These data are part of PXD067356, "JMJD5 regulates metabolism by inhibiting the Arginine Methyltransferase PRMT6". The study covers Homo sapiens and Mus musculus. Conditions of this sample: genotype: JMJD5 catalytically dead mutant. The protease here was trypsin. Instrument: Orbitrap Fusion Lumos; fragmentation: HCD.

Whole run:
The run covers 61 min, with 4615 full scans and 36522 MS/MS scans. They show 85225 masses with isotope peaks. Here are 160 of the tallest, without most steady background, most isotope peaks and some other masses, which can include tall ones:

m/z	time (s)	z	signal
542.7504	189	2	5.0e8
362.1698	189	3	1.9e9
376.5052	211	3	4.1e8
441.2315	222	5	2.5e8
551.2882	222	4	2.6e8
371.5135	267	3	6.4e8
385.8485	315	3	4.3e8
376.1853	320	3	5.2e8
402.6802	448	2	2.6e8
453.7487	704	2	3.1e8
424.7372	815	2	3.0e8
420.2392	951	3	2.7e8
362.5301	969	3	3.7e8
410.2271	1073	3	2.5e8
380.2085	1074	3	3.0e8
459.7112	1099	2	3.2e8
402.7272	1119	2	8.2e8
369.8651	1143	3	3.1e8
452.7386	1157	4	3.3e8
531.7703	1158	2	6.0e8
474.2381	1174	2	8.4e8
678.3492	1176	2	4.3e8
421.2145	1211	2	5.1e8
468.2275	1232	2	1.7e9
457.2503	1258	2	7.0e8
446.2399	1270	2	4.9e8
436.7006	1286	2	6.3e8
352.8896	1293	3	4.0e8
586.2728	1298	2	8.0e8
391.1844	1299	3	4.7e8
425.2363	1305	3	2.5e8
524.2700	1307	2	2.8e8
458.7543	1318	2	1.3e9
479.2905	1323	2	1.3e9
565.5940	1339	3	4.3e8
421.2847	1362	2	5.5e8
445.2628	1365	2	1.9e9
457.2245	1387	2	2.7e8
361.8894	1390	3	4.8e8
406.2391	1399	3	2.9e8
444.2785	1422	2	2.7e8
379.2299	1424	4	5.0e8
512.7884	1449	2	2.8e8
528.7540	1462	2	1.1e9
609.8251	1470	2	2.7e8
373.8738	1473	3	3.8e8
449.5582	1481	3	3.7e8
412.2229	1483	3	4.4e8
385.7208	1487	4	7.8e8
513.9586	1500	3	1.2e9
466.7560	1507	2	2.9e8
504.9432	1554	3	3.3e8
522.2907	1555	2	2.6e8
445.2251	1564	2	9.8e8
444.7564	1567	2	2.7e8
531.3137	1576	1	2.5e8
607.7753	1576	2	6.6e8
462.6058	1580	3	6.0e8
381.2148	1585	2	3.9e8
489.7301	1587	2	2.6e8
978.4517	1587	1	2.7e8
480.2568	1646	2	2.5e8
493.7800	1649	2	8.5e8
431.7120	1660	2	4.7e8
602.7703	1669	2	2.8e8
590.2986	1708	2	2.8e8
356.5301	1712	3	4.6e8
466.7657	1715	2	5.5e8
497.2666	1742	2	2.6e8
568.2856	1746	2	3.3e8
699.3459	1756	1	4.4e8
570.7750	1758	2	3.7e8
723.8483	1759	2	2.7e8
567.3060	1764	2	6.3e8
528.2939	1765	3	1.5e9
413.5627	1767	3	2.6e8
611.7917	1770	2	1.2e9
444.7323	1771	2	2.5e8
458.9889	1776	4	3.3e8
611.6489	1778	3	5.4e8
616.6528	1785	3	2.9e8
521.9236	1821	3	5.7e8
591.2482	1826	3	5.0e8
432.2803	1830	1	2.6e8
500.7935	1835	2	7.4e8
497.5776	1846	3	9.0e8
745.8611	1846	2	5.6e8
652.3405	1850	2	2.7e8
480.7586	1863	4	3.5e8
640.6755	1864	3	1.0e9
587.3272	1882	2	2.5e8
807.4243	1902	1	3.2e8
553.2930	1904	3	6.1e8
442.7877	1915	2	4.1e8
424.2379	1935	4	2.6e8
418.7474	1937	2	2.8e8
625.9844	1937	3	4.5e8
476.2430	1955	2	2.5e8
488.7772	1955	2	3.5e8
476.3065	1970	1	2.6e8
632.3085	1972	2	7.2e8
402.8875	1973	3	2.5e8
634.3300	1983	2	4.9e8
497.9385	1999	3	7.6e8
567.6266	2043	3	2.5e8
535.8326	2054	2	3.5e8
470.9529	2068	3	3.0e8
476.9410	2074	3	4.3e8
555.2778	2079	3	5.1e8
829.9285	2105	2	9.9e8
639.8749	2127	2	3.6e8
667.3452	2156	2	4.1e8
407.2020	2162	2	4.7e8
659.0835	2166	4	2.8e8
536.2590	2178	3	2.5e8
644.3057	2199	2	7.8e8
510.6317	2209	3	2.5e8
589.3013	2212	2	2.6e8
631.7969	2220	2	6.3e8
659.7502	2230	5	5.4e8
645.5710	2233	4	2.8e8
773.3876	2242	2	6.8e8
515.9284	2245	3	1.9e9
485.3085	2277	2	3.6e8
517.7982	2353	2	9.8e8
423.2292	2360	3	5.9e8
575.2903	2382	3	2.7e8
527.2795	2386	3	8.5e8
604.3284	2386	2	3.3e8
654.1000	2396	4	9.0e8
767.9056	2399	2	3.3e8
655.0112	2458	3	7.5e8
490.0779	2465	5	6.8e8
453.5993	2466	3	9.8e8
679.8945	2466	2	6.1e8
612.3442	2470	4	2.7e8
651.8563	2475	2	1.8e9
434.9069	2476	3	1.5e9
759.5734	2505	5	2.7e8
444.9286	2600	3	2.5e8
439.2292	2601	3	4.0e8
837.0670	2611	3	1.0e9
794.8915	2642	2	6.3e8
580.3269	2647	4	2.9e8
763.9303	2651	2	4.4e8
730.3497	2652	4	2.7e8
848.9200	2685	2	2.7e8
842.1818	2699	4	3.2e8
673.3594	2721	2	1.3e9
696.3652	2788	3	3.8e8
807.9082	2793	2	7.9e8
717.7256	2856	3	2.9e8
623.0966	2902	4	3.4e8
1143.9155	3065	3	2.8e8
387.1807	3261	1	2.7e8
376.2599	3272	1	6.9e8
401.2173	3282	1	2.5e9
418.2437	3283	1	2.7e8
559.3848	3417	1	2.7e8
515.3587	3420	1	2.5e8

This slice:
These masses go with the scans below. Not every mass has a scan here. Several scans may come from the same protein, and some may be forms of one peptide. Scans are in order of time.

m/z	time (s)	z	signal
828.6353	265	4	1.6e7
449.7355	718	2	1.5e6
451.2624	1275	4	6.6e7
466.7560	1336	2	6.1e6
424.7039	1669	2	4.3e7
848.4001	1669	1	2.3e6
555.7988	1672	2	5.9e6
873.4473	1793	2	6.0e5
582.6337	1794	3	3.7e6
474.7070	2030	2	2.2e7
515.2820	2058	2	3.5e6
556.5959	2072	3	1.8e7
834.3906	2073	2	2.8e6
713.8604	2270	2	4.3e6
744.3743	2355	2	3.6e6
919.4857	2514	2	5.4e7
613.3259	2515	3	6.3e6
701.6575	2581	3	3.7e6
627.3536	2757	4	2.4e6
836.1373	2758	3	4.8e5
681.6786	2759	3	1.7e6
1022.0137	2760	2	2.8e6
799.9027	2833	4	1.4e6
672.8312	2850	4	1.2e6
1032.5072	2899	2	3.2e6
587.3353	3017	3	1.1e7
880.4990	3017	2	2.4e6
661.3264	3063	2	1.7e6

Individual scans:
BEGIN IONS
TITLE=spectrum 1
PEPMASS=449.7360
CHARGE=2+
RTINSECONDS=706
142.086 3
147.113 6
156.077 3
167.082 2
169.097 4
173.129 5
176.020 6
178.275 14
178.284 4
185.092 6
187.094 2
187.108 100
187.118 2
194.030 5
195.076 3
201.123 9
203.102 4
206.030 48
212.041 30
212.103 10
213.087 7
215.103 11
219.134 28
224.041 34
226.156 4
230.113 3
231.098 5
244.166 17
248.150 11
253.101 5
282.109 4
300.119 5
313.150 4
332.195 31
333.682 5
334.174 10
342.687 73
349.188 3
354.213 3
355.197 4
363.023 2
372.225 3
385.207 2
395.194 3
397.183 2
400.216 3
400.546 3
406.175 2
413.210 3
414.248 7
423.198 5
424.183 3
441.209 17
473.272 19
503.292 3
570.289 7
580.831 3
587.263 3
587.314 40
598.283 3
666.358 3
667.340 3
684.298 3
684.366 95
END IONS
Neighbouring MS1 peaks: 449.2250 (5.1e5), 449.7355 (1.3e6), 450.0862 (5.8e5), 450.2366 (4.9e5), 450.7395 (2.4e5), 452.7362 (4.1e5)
Matched peaks:
mz,ion
147.113,y1
187.108,a2
212.103,internal PN
215.103,b2
226.156,y2-18
230.113,internal TQ
244.166,y2
313.150,internal PNT
333.682,y6-18^2
334.174,y6-17^2
342.687,y6^2
354.213,y3-18
355.197,y3-17
372.225,y3
441.209,internal PNTQ
473.272,y4
570.289,y5-17
587.314,y5
666.358,y6-18
667.340,y6-17
684.366,y6
Ranked matches:
1. DVPNTQPK | almost certain, 99%

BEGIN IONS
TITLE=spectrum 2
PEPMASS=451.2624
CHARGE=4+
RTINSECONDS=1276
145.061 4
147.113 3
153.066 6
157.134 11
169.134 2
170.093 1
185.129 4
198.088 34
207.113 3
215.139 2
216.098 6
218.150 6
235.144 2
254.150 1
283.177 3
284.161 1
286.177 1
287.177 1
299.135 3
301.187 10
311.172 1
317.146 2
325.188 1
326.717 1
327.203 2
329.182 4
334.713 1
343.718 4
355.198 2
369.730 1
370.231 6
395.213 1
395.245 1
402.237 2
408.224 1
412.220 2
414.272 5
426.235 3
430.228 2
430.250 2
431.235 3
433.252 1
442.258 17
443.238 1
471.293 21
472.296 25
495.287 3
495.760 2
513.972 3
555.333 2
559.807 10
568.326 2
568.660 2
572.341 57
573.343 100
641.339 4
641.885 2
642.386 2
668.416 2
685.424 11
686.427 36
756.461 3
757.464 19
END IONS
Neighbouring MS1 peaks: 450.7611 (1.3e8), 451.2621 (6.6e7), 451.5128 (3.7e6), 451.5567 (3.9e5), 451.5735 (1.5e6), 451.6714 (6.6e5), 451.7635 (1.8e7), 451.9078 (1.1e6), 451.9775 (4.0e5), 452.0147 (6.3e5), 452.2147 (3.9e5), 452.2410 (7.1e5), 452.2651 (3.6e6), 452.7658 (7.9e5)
Matched peaks:
mz,ion
147.113,y1
218.150,y5^3
235.144,a2
326.717,y5^2
395.245,y6^2
513.972,y13^3
568.326,y14^3
568.660,y14^3+i
641.885,y10^2
642.386,y10^2+i
Ranked matches:
1. VYGTVLSRHHHLVRK | highly likely, 90%
Looks chimeric with: GSAITGPVAK, 2+, precursor 450.76. Ions: b2 145.061, b3 216.098, b4 329.182, y4 414.272, b5 430.228, y5 471.293, y6 572.341, y7 685.424, y8 756.461

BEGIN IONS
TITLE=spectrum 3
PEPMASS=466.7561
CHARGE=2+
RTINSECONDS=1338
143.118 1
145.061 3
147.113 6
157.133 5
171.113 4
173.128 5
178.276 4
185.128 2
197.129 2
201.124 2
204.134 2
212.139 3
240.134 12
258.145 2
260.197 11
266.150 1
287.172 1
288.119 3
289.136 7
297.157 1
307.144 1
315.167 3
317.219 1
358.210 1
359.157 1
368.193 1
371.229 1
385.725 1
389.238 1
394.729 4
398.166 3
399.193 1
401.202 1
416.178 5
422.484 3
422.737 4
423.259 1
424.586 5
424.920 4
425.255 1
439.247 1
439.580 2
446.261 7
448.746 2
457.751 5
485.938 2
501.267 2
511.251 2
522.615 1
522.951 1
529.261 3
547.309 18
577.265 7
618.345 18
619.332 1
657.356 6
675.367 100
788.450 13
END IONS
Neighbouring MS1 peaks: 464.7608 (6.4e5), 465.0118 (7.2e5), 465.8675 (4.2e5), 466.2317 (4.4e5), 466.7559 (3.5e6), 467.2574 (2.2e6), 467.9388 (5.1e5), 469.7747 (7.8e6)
Matched peaks:
mz,ion
143.118,internal LG-28
145.061,b2
147.113,y1
171.113,internal LG
173.128,internal SL-28
201.124,internal SL
240.134,b3-18
258.145,b3
260.197,y2
287.172,a4
288.119,internal TGE
297.157,b4-18
315.167,b4
359.157,internal ATGE
368.193,b5-18
371.229,y3-18
385.725,y8-18^2
389.238,y3
394.729,y8^2
401.202,internal TGEI
446.261,y4
457.751,p-18^2
547.309,y5
618.345,y6
657.356,y7-18
675.367,y7
788.450,y8
Ranked matches:
1. GSLGATGEIK | almost certain, 99%

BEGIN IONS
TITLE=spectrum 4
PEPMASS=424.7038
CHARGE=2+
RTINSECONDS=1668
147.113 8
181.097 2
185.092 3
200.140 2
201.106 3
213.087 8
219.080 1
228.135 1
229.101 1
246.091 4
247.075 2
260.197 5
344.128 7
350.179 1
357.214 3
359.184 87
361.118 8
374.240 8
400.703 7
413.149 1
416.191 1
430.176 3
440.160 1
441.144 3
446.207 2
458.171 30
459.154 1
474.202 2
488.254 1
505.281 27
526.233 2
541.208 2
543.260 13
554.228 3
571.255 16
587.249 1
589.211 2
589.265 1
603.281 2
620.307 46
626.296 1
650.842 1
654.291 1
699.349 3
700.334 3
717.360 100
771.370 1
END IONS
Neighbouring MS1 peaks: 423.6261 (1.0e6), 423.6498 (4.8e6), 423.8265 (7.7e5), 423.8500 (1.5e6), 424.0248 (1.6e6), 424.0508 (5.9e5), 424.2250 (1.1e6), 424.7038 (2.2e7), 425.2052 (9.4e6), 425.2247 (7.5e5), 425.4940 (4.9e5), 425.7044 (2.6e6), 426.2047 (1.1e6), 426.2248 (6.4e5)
Matched peaks:
mz,ion
147.113,y1
185.092,internal PD-28
200.140,internal NI-28
201.106,a2
213.087,internal PD
219.080,internal DM-28
228.135,internal NI
229.101,b2
246.091,internal MN
247.075,internal DM
260.197,y2
344.128,b3
350.179,y6-18^2
357.214,y3-17
359.184,y6^2
361.118,internal DMN
374.240,y3
416.191,p-17^2
458.171,internal PDMN
474.202,internal DMNI
488.254,y4-17
505.281,y4
571.255,internal PDMNI
589.211,b5
603.281,y5-17
620.307,y5
699.349,y6-18
700.334,y6-17
717.360,y6
Ranked matches:
1. MPDMNIK | almost certain, 99%

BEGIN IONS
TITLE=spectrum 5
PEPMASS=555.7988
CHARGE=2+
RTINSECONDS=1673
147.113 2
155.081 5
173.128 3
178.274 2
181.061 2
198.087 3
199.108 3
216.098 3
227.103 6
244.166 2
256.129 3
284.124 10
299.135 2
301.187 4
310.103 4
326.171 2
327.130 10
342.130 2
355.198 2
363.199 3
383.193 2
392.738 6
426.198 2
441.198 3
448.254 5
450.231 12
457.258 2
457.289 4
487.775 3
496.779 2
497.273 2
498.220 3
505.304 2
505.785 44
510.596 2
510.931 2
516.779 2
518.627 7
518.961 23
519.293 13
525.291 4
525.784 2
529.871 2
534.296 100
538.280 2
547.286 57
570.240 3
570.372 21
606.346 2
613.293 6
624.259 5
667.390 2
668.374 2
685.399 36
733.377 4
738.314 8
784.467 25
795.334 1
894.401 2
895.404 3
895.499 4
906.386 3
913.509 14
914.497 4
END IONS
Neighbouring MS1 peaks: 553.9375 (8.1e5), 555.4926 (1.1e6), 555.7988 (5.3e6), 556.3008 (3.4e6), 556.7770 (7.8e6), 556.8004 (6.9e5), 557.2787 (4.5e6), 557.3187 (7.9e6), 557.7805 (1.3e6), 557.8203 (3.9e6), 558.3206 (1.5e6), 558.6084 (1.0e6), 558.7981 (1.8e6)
Matched peaks:
mz,ion
155.081,internal GP
198.087,b2
199.108,internal PE-28
227.103,internal PE
299.135,a3
326.171,internal PEV
327.130,b3
383.193,b7-17^2
392.738,y7^2
426.198,b4
441.198,internal PEVD
448.254,y8-18^2
457.258,y8^2
457.289,y4
496.779,y9-18^2
497.273,y9-17^2
505.785,y9^2
547.286,p-17^2
570.372,y5
667.390,y6-18
668.374,y6-17
685.399,y6
784.467,y7
895.499,y8-18
913.509,y8
Ranked matches:
1. [Carbamyl]-GPEVDLKGPR | more likely than not, 70%

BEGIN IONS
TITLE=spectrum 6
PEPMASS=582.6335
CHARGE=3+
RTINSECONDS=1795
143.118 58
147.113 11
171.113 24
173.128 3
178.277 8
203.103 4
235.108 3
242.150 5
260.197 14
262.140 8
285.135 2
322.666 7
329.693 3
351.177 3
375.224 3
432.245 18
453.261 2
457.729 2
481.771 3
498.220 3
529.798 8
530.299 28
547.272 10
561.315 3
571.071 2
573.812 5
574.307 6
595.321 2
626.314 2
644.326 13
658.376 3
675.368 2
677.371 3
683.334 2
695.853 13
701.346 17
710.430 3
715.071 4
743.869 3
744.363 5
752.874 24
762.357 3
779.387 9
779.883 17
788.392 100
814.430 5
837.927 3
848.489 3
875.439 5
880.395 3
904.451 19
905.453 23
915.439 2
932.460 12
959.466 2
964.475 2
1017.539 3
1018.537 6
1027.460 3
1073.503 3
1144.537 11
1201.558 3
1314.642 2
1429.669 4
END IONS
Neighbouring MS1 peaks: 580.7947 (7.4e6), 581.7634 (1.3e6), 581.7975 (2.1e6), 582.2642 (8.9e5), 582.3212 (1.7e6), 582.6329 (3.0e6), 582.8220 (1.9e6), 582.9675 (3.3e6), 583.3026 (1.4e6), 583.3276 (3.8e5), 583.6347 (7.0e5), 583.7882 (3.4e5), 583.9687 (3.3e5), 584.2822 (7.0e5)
Matched peaks:
mz,ion
143.118,a2
147.113,y1
171.113,b2
242.150,b3
262.140,y2
322.666,y6^2
351.177,y7^2
375.224,y3
432.245,y4
457.729,b9-18^2
498.220,internal PN[Deamidated]GLD
547.272,y5
626.314,y6-18
644.326,y6
683.334,y7-18
695.853,y13^2
701.346,y7
743.869,y14-18^2
744.363,y14-17^2
752.874,y14^2
779.387,y15-18^2
779.883,y15-17^2
788.392,y15^2
814.430,y8
837.927,y16^2
915.439,b9-17
932.460,b9
1314.642,b13
Ranked matches:
1. AVANTMRTSLGPN[Deamidated]GLDK | almost certain, 99%

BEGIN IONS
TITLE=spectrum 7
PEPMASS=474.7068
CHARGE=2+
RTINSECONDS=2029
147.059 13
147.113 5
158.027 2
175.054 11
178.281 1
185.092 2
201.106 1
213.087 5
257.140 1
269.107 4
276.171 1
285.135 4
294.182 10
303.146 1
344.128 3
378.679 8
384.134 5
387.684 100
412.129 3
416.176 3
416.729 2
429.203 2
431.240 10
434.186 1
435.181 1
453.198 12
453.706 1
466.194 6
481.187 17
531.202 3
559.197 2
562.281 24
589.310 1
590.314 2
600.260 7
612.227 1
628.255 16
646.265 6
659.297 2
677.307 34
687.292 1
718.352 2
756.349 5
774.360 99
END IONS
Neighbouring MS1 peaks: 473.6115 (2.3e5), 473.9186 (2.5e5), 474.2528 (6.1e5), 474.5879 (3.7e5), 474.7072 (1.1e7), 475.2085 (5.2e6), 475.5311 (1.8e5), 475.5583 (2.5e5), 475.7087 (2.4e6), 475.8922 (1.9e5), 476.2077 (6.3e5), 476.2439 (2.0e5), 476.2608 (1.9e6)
Matched peaks:
mz,ion
147.059,a1
147.113,y1
175.054,b1
185.092,internal PD-28
213.087,internal PD
257.140,internal HF-28
269.107,internal MH
276.171,y2-18
285.135,internal HF
294.182,y2
344.128,internal PDM
378.679,y6-18^2
384.134,internal DMH
387.684,y6^2
416.176,internal MHF
431.240,y3
466.194,p-17^2
481.187,internal PDMH
531.202,internal DMHF
562.281,y4
628.255,internal PDMHF
659.297,y5-18
677.307,y5
756.349,y6-18
774.360,y6
Ranked matches:
1. [Carbamyl]-MPDMHFK | highly likely, 90%

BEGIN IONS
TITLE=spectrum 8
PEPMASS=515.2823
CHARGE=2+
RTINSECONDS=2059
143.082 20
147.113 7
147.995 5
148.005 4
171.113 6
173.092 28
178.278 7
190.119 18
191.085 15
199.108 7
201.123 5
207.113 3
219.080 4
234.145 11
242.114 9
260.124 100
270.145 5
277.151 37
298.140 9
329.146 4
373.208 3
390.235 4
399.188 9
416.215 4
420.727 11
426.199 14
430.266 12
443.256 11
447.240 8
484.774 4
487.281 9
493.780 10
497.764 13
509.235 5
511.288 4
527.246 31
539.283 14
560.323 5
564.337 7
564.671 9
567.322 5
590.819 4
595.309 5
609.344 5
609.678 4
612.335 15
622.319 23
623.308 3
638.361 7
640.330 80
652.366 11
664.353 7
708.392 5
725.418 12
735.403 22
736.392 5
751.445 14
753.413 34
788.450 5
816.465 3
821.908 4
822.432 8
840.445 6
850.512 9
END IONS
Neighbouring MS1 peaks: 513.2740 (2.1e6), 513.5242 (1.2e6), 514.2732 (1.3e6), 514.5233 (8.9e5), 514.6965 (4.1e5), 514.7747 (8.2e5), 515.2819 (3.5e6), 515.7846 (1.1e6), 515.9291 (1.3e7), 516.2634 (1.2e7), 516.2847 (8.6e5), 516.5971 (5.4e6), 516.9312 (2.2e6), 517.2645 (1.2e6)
Matched peaks: no ion series assigned
Ranked matches: unknown
Several fragments fit a peptide of similar m/z: SMFSDQVLAHPSVK, 3+, precursor 515.93. Ions: y1 147.113, b2 219.080, y4 430.266, y5 567.322, y6 638.361, y7 751.445, y8 850.512

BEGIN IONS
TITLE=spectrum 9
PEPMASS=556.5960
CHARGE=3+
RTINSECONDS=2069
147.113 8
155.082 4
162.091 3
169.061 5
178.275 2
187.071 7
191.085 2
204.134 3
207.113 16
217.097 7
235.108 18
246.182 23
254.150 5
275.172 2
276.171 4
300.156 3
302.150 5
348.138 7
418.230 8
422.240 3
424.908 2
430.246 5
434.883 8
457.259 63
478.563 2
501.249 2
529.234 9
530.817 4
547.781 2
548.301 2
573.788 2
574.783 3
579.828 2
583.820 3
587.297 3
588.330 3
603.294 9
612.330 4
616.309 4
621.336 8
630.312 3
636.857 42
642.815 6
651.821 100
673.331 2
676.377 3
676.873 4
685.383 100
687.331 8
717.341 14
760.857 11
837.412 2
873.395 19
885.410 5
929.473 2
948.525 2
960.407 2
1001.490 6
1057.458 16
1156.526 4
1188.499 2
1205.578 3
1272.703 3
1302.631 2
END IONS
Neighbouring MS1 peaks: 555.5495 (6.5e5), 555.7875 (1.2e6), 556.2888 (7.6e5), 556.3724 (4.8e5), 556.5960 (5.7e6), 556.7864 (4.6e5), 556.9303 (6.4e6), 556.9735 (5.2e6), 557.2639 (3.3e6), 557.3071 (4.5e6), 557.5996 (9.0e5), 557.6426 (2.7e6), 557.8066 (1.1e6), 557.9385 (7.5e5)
Matched peaks:
mz,ion
147.113,y1
155.082,internal PG
207.113,a2
217.097,b2-18
235.108,b2
246.182,y2
276.171,internal FK
302.150,internal PGF
348.138,b3-18
418.230,y4
430.246,internal PGFK
434.883,y13^3
478.563,y14^3
501.249,y10^2
574.783,y11^2
603.294,y12^2
616.309,internal PGFKGE
630.312,y6
642.815,y13-18^2
651.821,y13^2
687.331,y7
717.341,y14^2
760.857,y15^2
873.395,y9
1001.490,y10
1205.578,y12
1302.631,y13
Ranked matches:
1. FSMPGFKGEGPDGDVK | almost certain, 99%
Looks chimeric with: EGIPPDQQRLIFAGK, 3+, precursor 556.97. Ions: b2 187.071, y2 204.134, y3 275.172, b3 300.156, y4 422.240, y11 1272.703

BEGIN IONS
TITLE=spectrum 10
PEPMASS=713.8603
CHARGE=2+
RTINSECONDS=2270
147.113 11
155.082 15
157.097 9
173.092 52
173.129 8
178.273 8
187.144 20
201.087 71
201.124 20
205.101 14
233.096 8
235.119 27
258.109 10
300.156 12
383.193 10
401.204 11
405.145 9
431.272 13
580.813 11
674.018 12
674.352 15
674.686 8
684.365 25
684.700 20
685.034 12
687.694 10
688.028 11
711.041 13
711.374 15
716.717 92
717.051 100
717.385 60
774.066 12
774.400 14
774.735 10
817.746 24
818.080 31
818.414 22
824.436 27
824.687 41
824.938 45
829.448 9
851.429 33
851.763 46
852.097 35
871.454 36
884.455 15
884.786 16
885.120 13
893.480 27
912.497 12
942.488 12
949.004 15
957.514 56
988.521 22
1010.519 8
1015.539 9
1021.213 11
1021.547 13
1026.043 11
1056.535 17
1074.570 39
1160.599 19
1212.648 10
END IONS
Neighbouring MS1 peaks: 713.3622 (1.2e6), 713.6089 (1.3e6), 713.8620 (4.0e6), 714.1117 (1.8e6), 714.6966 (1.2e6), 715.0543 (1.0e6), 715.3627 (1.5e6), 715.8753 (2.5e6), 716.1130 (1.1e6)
Matched peaks:
mz,ion
147.113,y1
258.109,b2
774.400,y7
871.454,y8
942.488,y9
1056.535,y10
Ranked matches:
1. [Carbamyl]-VDINAPDVEVQGK | less likely, 35%

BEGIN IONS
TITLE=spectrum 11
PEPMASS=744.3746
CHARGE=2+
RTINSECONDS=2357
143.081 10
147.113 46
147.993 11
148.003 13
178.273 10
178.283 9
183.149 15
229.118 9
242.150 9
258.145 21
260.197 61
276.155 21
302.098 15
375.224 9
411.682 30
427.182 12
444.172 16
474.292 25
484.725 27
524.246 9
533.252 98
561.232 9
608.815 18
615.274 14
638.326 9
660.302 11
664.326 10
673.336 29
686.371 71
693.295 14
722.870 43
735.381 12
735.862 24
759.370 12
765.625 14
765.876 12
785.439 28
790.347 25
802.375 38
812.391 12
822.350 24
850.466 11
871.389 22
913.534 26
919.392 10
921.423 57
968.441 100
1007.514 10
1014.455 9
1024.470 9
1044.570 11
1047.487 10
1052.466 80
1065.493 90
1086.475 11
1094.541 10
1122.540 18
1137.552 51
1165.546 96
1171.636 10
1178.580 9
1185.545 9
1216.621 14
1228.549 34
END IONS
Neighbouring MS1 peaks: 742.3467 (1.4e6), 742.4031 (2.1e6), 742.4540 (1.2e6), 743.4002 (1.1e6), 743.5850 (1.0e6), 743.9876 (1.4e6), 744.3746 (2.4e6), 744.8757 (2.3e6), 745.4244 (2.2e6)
Matched peaks:
mz,ion
143.081,b1
147.113,y1
260.197,y2
302.098,internal EGD
375.224,y3
427.182,internal PDVD
444.172,b4
474.292,y4
608.815,y11^2
664.326,y12-18^2
673.336,y12^2
686.371,y6
735.862,p-17^2
785.439,y7
802.375,b7
913.534,y8
1014.455,b9
1044.570,y9
1216.621,y11
1228.549,b11
Ranked matches:
1. [Carbamyl]-VEGDMKVPDVDIK | highly likely, 90%

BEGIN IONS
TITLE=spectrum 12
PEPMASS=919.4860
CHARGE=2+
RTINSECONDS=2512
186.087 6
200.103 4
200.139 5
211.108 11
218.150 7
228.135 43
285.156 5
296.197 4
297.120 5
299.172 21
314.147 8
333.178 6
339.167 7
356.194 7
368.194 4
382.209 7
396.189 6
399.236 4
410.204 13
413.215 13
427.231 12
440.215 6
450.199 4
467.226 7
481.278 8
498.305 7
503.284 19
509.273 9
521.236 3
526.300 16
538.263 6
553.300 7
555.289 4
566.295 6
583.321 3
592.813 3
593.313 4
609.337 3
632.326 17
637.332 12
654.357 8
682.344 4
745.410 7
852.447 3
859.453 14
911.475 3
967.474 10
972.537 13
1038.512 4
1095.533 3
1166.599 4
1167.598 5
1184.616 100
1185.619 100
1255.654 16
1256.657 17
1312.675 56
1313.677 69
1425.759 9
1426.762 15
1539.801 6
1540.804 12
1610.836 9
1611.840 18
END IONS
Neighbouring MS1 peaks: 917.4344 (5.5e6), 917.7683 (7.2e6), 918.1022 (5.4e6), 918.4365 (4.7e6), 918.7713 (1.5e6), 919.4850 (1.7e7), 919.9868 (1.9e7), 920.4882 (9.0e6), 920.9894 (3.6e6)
Matched peaks:
mz,ion
186.087,internal AN
200.103,internal QA
200.139,a2
211.108,b2-17
218.150,y2
228.135,b2
285.156,internal NLG
299.172,b3
314.147,internal QAN
333.178,y3
356.194,internal ANLG
396.189,b4-17
413.215,b4
427.231,internal QANL
440.215,internal PDIN
498.305,a5
503.284,y5
509.273,b5-17
526.300,b5
553.300,internal PDINI
566.295,b6-17
583.321,b6
592.813,y11^2
593.313,y11^2+i
632.326,y6
637.332,b7-17
654.357,b7
682.344,internal PDINIE
745.410,y7
859.453,y8
972.537,y9
1166.599,y11-18
1167.598,y11-17
1184.616,y11
1185.619,y11+i
1255.654,y12
1256.657,y12+i
1312.675,y13
1313.677,y13+i
1425.759,y14
1426.762,y14+i
1539.801,y15
1610.836,y16
Ranked matches:
1. VQANLGAPDINIEGLDAK | almost certain, 99%

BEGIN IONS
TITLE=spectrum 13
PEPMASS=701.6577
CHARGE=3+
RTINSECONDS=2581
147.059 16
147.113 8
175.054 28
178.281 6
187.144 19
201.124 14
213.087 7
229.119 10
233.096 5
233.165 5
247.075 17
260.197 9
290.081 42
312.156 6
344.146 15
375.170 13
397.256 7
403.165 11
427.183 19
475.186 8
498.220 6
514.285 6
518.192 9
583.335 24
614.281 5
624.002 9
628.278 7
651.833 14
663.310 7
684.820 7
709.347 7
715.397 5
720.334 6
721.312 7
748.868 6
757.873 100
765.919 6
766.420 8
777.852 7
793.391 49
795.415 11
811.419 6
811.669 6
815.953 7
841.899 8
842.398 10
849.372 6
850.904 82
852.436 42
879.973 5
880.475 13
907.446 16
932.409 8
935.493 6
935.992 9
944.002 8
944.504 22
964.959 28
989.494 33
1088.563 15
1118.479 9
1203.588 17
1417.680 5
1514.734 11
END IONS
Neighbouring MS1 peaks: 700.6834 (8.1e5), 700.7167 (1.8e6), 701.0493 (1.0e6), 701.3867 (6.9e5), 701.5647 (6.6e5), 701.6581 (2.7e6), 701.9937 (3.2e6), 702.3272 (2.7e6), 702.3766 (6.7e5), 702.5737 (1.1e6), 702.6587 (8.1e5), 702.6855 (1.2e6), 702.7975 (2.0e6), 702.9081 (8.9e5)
Matched peaks:
mz,ion
147.059,a1
147.113,y1
175.054,b1
201.124,internal DI-28
213.087,internal PD
229.119,internal DI
260.197,y2
290.081,b2
312.156,internal PDV
344.146,internal DID
375.170,a3
397.256,y3
403.165,b3
427.183,internal PDVD
518.192,b4
583.335,y4
651.833,y11^2
663.310,internal PDVDVH
709.347,y12^2
748.868,y13-18^2
757.873,y13^2
793.391,y14^2
795.415,y6
841.899,y15-18^2
842.398,y15-17^2
850.904,y15^2
852.436,y7
907.446,y16^2
964.959,y17^2
989.494,y8
1088.563,y9
1203.588,y10
1417.680,y12
1514.734,y13
Ranked matches:
1. [Carbamyl]-MDIDAPDVDVHGPDWHLK | highly likely, 90%

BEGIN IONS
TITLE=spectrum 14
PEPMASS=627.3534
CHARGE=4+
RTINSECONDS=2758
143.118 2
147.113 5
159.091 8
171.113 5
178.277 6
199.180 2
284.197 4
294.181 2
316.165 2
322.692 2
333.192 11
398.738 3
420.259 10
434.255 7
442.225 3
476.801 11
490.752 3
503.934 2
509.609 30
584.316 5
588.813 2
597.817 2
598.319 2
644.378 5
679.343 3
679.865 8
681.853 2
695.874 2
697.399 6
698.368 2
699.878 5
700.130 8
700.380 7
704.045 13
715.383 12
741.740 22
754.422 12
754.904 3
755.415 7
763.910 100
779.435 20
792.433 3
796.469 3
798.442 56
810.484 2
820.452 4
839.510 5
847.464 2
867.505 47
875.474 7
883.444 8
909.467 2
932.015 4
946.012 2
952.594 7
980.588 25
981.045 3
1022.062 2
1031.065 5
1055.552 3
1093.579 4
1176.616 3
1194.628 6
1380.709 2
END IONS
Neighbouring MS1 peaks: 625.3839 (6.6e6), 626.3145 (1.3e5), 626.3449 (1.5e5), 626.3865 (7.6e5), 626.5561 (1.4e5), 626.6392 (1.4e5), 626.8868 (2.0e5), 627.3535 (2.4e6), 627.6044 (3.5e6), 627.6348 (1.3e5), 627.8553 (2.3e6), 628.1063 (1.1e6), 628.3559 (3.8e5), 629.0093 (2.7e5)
Matched peaks:
mz,ion
143.118,a2
147.113,y1
159.091,immonium W
171.113,b2
284.197,b3
316.165,y2-17
322.692,y5^2
333.192,y2
398.738,b7^2
434.255,b8^2
509.609,y13^3
597.817,y10-17^2
598.319,y10-17^2+i
644.378,y5
679.865,y11^2
704.045,y18^3
715.383,y12^2
741.740,y19^3
754.904,y13-18^2
763.910,y13^2
779.435,y20^3
796.469,b7
798.442,y21^3
820.452,y14^2
839.510,a8
847.464,y15-17^2
867.505,b8
932.015,b17^2
952.594,a9
980.588,b9
1055.552,y9
1194.628,y10-17
Ranked matches:
1. LGLINREALPAFRPEANPLTWK | almost certain, 99%

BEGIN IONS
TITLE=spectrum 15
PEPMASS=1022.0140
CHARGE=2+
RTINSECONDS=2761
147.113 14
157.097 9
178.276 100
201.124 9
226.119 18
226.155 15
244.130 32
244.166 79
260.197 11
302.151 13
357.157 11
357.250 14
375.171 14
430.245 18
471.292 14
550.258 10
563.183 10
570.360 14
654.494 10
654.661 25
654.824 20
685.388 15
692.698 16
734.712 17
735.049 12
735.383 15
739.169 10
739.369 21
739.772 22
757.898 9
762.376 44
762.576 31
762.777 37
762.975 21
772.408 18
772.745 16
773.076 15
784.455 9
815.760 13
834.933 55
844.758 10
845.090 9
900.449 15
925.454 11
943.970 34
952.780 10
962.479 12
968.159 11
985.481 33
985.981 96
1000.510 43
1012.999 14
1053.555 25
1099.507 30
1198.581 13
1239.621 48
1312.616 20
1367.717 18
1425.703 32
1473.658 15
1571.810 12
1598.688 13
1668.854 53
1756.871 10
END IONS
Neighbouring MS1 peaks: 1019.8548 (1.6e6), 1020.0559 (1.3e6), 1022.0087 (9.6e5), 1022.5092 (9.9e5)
Matched peaks:
mz,ion
147.113,y1
157.097,b1
226.119,b2-18
226.155,y2-18
244.130,b2
244.166,y2
302.151,internal PGF
357.157,b3-18
357.250,y3
375.171,b3
430.245,internal PGFK
471.292,y4
570.360,y5
685.388,y6
757.898,y14^2
784.455,y7
834.933,y16^2
943.970,y18^2
1053.555,y10
1239.621,y12
1367.717,y13
1473.658,b14
1571.810,y15
1668.854,y16
Ranked matches:
1. [Carbamyl]-ISMPGFKGEGPDVDVNLPK | highly likely, 90%

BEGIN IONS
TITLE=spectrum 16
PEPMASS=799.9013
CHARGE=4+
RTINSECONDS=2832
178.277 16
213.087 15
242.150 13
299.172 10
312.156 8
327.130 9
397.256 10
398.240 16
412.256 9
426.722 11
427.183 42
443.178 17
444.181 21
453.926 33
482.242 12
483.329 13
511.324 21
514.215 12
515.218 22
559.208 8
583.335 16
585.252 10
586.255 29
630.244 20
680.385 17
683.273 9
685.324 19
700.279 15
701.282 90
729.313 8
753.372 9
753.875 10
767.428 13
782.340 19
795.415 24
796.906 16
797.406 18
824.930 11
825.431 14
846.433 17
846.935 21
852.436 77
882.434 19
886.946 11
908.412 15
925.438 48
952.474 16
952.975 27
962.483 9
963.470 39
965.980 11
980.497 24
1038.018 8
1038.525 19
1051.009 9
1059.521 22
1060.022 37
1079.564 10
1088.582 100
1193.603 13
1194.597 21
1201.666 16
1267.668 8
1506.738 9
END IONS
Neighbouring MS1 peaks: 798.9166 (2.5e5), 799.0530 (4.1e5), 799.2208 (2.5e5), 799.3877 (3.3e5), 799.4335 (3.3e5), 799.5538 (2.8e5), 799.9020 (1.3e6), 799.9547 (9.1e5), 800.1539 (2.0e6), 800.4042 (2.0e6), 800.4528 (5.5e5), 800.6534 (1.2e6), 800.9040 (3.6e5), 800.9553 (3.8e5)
Matched peaks:
mz,ion
312.156,internal DVP
327.130,b3
397.256,y3
426.722,y7^2
427.183,internal DVPD
482.242,y8-17^2
583.335,y4
753.372,y13^2
753.875,y13^2+i
795.415,y6
796.906,b14^2
797.406,b14^2+i
846.433,b15^2
846.935,b15^2+i
852.436,y7
908.412,b8-17
925.438,b8
952.474,b17^2
952.975,b17^2+i
962.483,y8-18
963.470,y8-17
980.497,y8
1051.009,b19-17^2
1059.521,b19^2
1060.022,b19^2+i
1079.564,y9
1194.597,y10
Ranked matches:
1. [Carbamyl]-GPEVDIRDPKVDIDVPDVDVQGPDWHLK | less likely, 30%

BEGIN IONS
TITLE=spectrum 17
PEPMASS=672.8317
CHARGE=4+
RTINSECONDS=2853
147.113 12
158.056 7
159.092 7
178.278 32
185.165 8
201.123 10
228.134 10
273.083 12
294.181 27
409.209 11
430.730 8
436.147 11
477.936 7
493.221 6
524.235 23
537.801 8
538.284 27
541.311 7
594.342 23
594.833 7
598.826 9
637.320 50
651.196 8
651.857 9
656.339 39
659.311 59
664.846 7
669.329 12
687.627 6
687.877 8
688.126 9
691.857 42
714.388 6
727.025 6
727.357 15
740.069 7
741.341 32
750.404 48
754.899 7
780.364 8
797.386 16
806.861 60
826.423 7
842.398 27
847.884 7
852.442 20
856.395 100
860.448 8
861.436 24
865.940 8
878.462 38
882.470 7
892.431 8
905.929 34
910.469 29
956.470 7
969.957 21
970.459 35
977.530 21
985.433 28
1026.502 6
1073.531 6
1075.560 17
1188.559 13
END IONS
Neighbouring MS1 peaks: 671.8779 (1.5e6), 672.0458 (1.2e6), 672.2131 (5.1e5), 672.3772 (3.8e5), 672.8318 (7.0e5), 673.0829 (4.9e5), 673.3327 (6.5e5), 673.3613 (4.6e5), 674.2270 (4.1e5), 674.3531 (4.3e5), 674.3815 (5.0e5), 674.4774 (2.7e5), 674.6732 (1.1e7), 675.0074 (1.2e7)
Matched peaks:
mz,ion
147.113,y1
228.134,internal VQ
294.181,y2
409.209,y3
430.730,y7-18^2
493.221,b9^2
524.235,y4
637.320,y5
659.311,b6
727.357,internal PNREMV
741.341,b13^2
750.404,y6
806.861,b14^2
847.884,b15-17^2
852.442,y14^2
856.395,b15^2
860.448,y7-18
861.436,y7-17
878.462,y7
905.929,b16^2
969.957,b17^2
970.459,b17^2+i
977.530,y8
985.433,b9
1026.502,b18^2
Ranked matches:
1. SVRNSDPNDPNREMVVQLLDDFK | almost certain, 99%

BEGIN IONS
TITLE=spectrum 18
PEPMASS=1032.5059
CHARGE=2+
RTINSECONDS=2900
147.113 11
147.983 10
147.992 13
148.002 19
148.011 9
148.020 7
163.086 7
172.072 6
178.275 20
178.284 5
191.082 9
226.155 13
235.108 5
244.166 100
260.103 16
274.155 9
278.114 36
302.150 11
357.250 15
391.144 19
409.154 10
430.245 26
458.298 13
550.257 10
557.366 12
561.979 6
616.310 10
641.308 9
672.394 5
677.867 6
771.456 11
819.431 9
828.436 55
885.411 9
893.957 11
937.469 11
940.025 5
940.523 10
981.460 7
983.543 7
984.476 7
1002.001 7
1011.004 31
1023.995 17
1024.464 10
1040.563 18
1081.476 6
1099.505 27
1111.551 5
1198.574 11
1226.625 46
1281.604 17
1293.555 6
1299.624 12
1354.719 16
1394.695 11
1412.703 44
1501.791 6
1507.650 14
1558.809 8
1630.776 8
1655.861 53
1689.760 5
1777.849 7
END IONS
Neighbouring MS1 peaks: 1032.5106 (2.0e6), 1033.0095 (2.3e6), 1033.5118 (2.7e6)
Matched peaks:
mz,ion
147.113,y1
163.086,a1
191.082,b1
226.155,y2-18
244.166,y2
260.103,b2-18
278.114,b2
302.150,internal PGF
357.250,y3
391.144,b3-18
409.154,b3
430.245,internal PGFK
458.298,y4
557.366,y5
616.310,internal PGFKGE
672.394,y6
677.867,y13^2
771.456,y7
819.431,y16-18^2
828.436,y16^2
893.957,y17^2
937.469,y18^2
983.543,y9
1023.995,p-17^2
1024.464,b9
1040.563,y10
1081.476,b10
1226.625,y12
1293.555,b12
1354.719,y13
1501.791,y14
1507.650,b14
1558.809,y15
1655.861,y16
1689.760,b16-18
Ranked matches:
1. [Carbamyl]-FSMPGFKGEGPDVDVTLPK | more likely than not, 80%

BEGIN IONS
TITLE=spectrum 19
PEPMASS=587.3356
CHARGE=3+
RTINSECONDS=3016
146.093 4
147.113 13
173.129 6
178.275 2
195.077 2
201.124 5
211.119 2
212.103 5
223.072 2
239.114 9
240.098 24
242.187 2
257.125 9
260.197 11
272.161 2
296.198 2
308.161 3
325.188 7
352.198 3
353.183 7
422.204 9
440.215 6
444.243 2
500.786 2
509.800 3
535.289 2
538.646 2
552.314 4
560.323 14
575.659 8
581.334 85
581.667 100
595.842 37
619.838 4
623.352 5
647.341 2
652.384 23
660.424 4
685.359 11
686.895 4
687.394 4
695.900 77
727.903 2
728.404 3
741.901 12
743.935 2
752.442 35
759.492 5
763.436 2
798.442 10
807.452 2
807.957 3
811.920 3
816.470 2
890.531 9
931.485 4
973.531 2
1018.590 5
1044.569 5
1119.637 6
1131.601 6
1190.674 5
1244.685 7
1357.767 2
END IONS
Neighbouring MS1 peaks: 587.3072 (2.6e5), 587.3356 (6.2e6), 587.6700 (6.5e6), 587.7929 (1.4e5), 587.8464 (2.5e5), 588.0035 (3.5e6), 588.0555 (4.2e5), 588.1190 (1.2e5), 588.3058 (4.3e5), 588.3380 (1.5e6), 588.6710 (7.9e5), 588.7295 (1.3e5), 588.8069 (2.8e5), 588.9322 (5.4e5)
Matched peaks:
mz,ion
147.113,y1
173.129,internal IS-28
201.124,internal IS
239.114,b2-18
240.098,b2-17
242.187,y2-18
257.125,b2
260.197,y2
272.161,internal SLA
352.198,b3-18
353.183,b3-17
440.215,b4-17
509.800,y8^2
552.314,b5-18
560.323,y9^2
581.334,p-18^3
581.667,p-17^3
595.842,y10^2
619.838,b11-18^2
623.352,b6-18
652.384,y11^2
660.424,y5
685.359,b12-18^2
686.895,y12-18^2
687.394,y12-18^2+i
695.900,y12^2
741.901,b13-18^2
743.935,y13-17^2
752.442,y13^2
759.492,y6
798.442,b14-18^2
807.452,b14^2
807.957,y14-17^2
816.470,y14^2
890.531,y7
1018.590,y8
1119.637,y9
1190.674,y10
Ranked matches:
1. QQISLATQMVRMILK | almost certain, 99%

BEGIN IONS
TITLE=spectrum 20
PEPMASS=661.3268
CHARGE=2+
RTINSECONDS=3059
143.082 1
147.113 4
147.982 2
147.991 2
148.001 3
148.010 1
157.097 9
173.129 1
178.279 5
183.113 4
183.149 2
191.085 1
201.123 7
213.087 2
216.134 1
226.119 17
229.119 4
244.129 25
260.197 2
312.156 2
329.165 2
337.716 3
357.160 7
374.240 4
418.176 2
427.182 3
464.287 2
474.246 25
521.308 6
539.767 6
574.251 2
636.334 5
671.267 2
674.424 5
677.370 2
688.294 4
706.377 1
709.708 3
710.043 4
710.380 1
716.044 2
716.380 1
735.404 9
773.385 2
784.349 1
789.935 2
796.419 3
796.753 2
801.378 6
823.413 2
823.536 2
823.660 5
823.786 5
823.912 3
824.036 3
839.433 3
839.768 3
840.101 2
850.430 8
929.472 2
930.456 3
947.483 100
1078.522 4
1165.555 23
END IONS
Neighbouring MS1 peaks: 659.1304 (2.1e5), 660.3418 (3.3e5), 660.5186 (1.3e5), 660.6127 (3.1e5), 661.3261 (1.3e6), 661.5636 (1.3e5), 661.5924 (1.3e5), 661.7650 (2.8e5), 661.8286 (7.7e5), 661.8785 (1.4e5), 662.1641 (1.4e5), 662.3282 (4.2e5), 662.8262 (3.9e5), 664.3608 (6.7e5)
Matched peaks:
mz,ion
147.113,y1
157.097,b1
213.087,internal PD
216.134,a2
226.119,b2-18
244.129,b2
260.197,y2
312.156,internal PDV
357.160,b3-18
374.240,y3
427.182,internal PDVD
474.246,y8^2
521.308,y4
539.767,y9^2
574.251,internal PDVDF
636.334,y5
688.294,internal PDVDFN
735.404,y6
850.430,y7
929.472,y8-18
930.456,y8-17
947.483,y8
1078.522,y9
1165.555,y10
Ranked matches:
1. [Carbamyl]-ISMPDVDFNLK | highly likely, 85%

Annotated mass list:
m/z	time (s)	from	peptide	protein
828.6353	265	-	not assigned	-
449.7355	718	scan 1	DVPNTQPK	MAGED1
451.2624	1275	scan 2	VYGTVLSRHHHLVRK	AASS
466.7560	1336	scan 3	GSLGATGEIK	AHNAK
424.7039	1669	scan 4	MPDMNIK	AHNAK
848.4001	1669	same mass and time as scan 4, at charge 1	MPDMNIK	AHNAK
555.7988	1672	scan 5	[Carbamyl]-GPEVDLKGPR (uncertain)	AHNAK, if the peptide is right
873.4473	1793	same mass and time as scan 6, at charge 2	AVANTMRTSLGPN[Deamidated]GLDK	CCT5
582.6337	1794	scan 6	AVANTMRTSLGPN[Deamidated]GLDK	CCT5
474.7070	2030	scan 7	[Carbamyl]-MPDMHFK	AHNAK
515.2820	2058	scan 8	not assigned	-
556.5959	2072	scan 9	FSMPGFKGEGPDGDVK	AHNAK
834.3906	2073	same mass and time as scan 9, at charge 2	FSMPGFKGEGPDGDVK	AHNAK
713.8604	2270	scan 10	[Carbamyl]-VDINAPDVEVQGK (only a guess)	AHNAK, if the peptide is right
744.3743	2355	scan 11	[Carbamyl]-VEGDMKVPDVDIK	AHNAK
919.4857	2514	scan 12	VQANLGAPDINIEGLDAK	AHNAK
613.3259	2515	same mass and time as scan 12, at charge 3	VQANLGAPDINIEGLDAK	AHNAK
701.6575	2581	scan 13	[Carbamyl]-MDIDAPDVDVHGPDWHLK	AHNAK
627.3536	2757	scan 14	LGLINREALPAFRPEANPLTWK	AASS
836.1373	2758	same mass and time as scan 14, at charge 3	LGLINREALPAFRPEANPLTWK	AASS
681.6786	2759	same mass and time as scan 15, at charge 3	[Carbamyl]-ISMPGFKGEGPDVDVNLPK	AHNAK
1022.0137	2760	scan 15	[Carbamyl]-ISMPGFKGEGPDVDVNLPK	AHNAK
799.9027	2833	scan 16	[Carbamyl]-GPEVDIRDPKVDIDVPDVDVQGPDWHLK (only a guess)	AHNAK, if the peptide is right
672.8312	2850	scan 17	SVRNSDPNDPNREMVVQLLDDFK	SRPK1
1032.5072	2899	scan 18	[Carbamyl]-FSMPGFKGEGPDVDVTLPK (uncertain)	AHNAK, if the peptide is right
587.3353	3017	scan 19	QQISLATQMVRMILK	CCT5
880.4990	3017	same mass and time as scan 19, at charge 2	QQISLATQMVRMILK	CCT5
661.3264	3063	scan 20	[Carbamyl]-ISMPDVDFNLK	AHNAK

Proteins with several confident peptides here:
- Scans 2 and 14: 2 peptides of Alpha-aminoadipic semialdehyde synthase, mitochondrial (AASS, Q9UDR5). These scans cover residues 260-274 and 740-761 of its 926 residues.
- Scans 3, 4, 7, 9, 11, 12, 13, 15 and 20: 9 peptides of Neuroblast differentiation-associated protein AHNAK (AHNAK, Q09666). These scans cover residues 1912-1918, 2030-2047, 2312-2322, 2646-2661, 2774-2792, 3116-3128, 3533-3539, 5164-5181 and 5463-5472 of its 5890 residues. Scans 5, 10, 16 and 18 may belong here too.
- Scans 6 and 19: 2 peptides of T-complex protein 1 subunit epsilon (CCT5, P48643). These scans cover residues 43-59 and 515-529 of its 541 residues.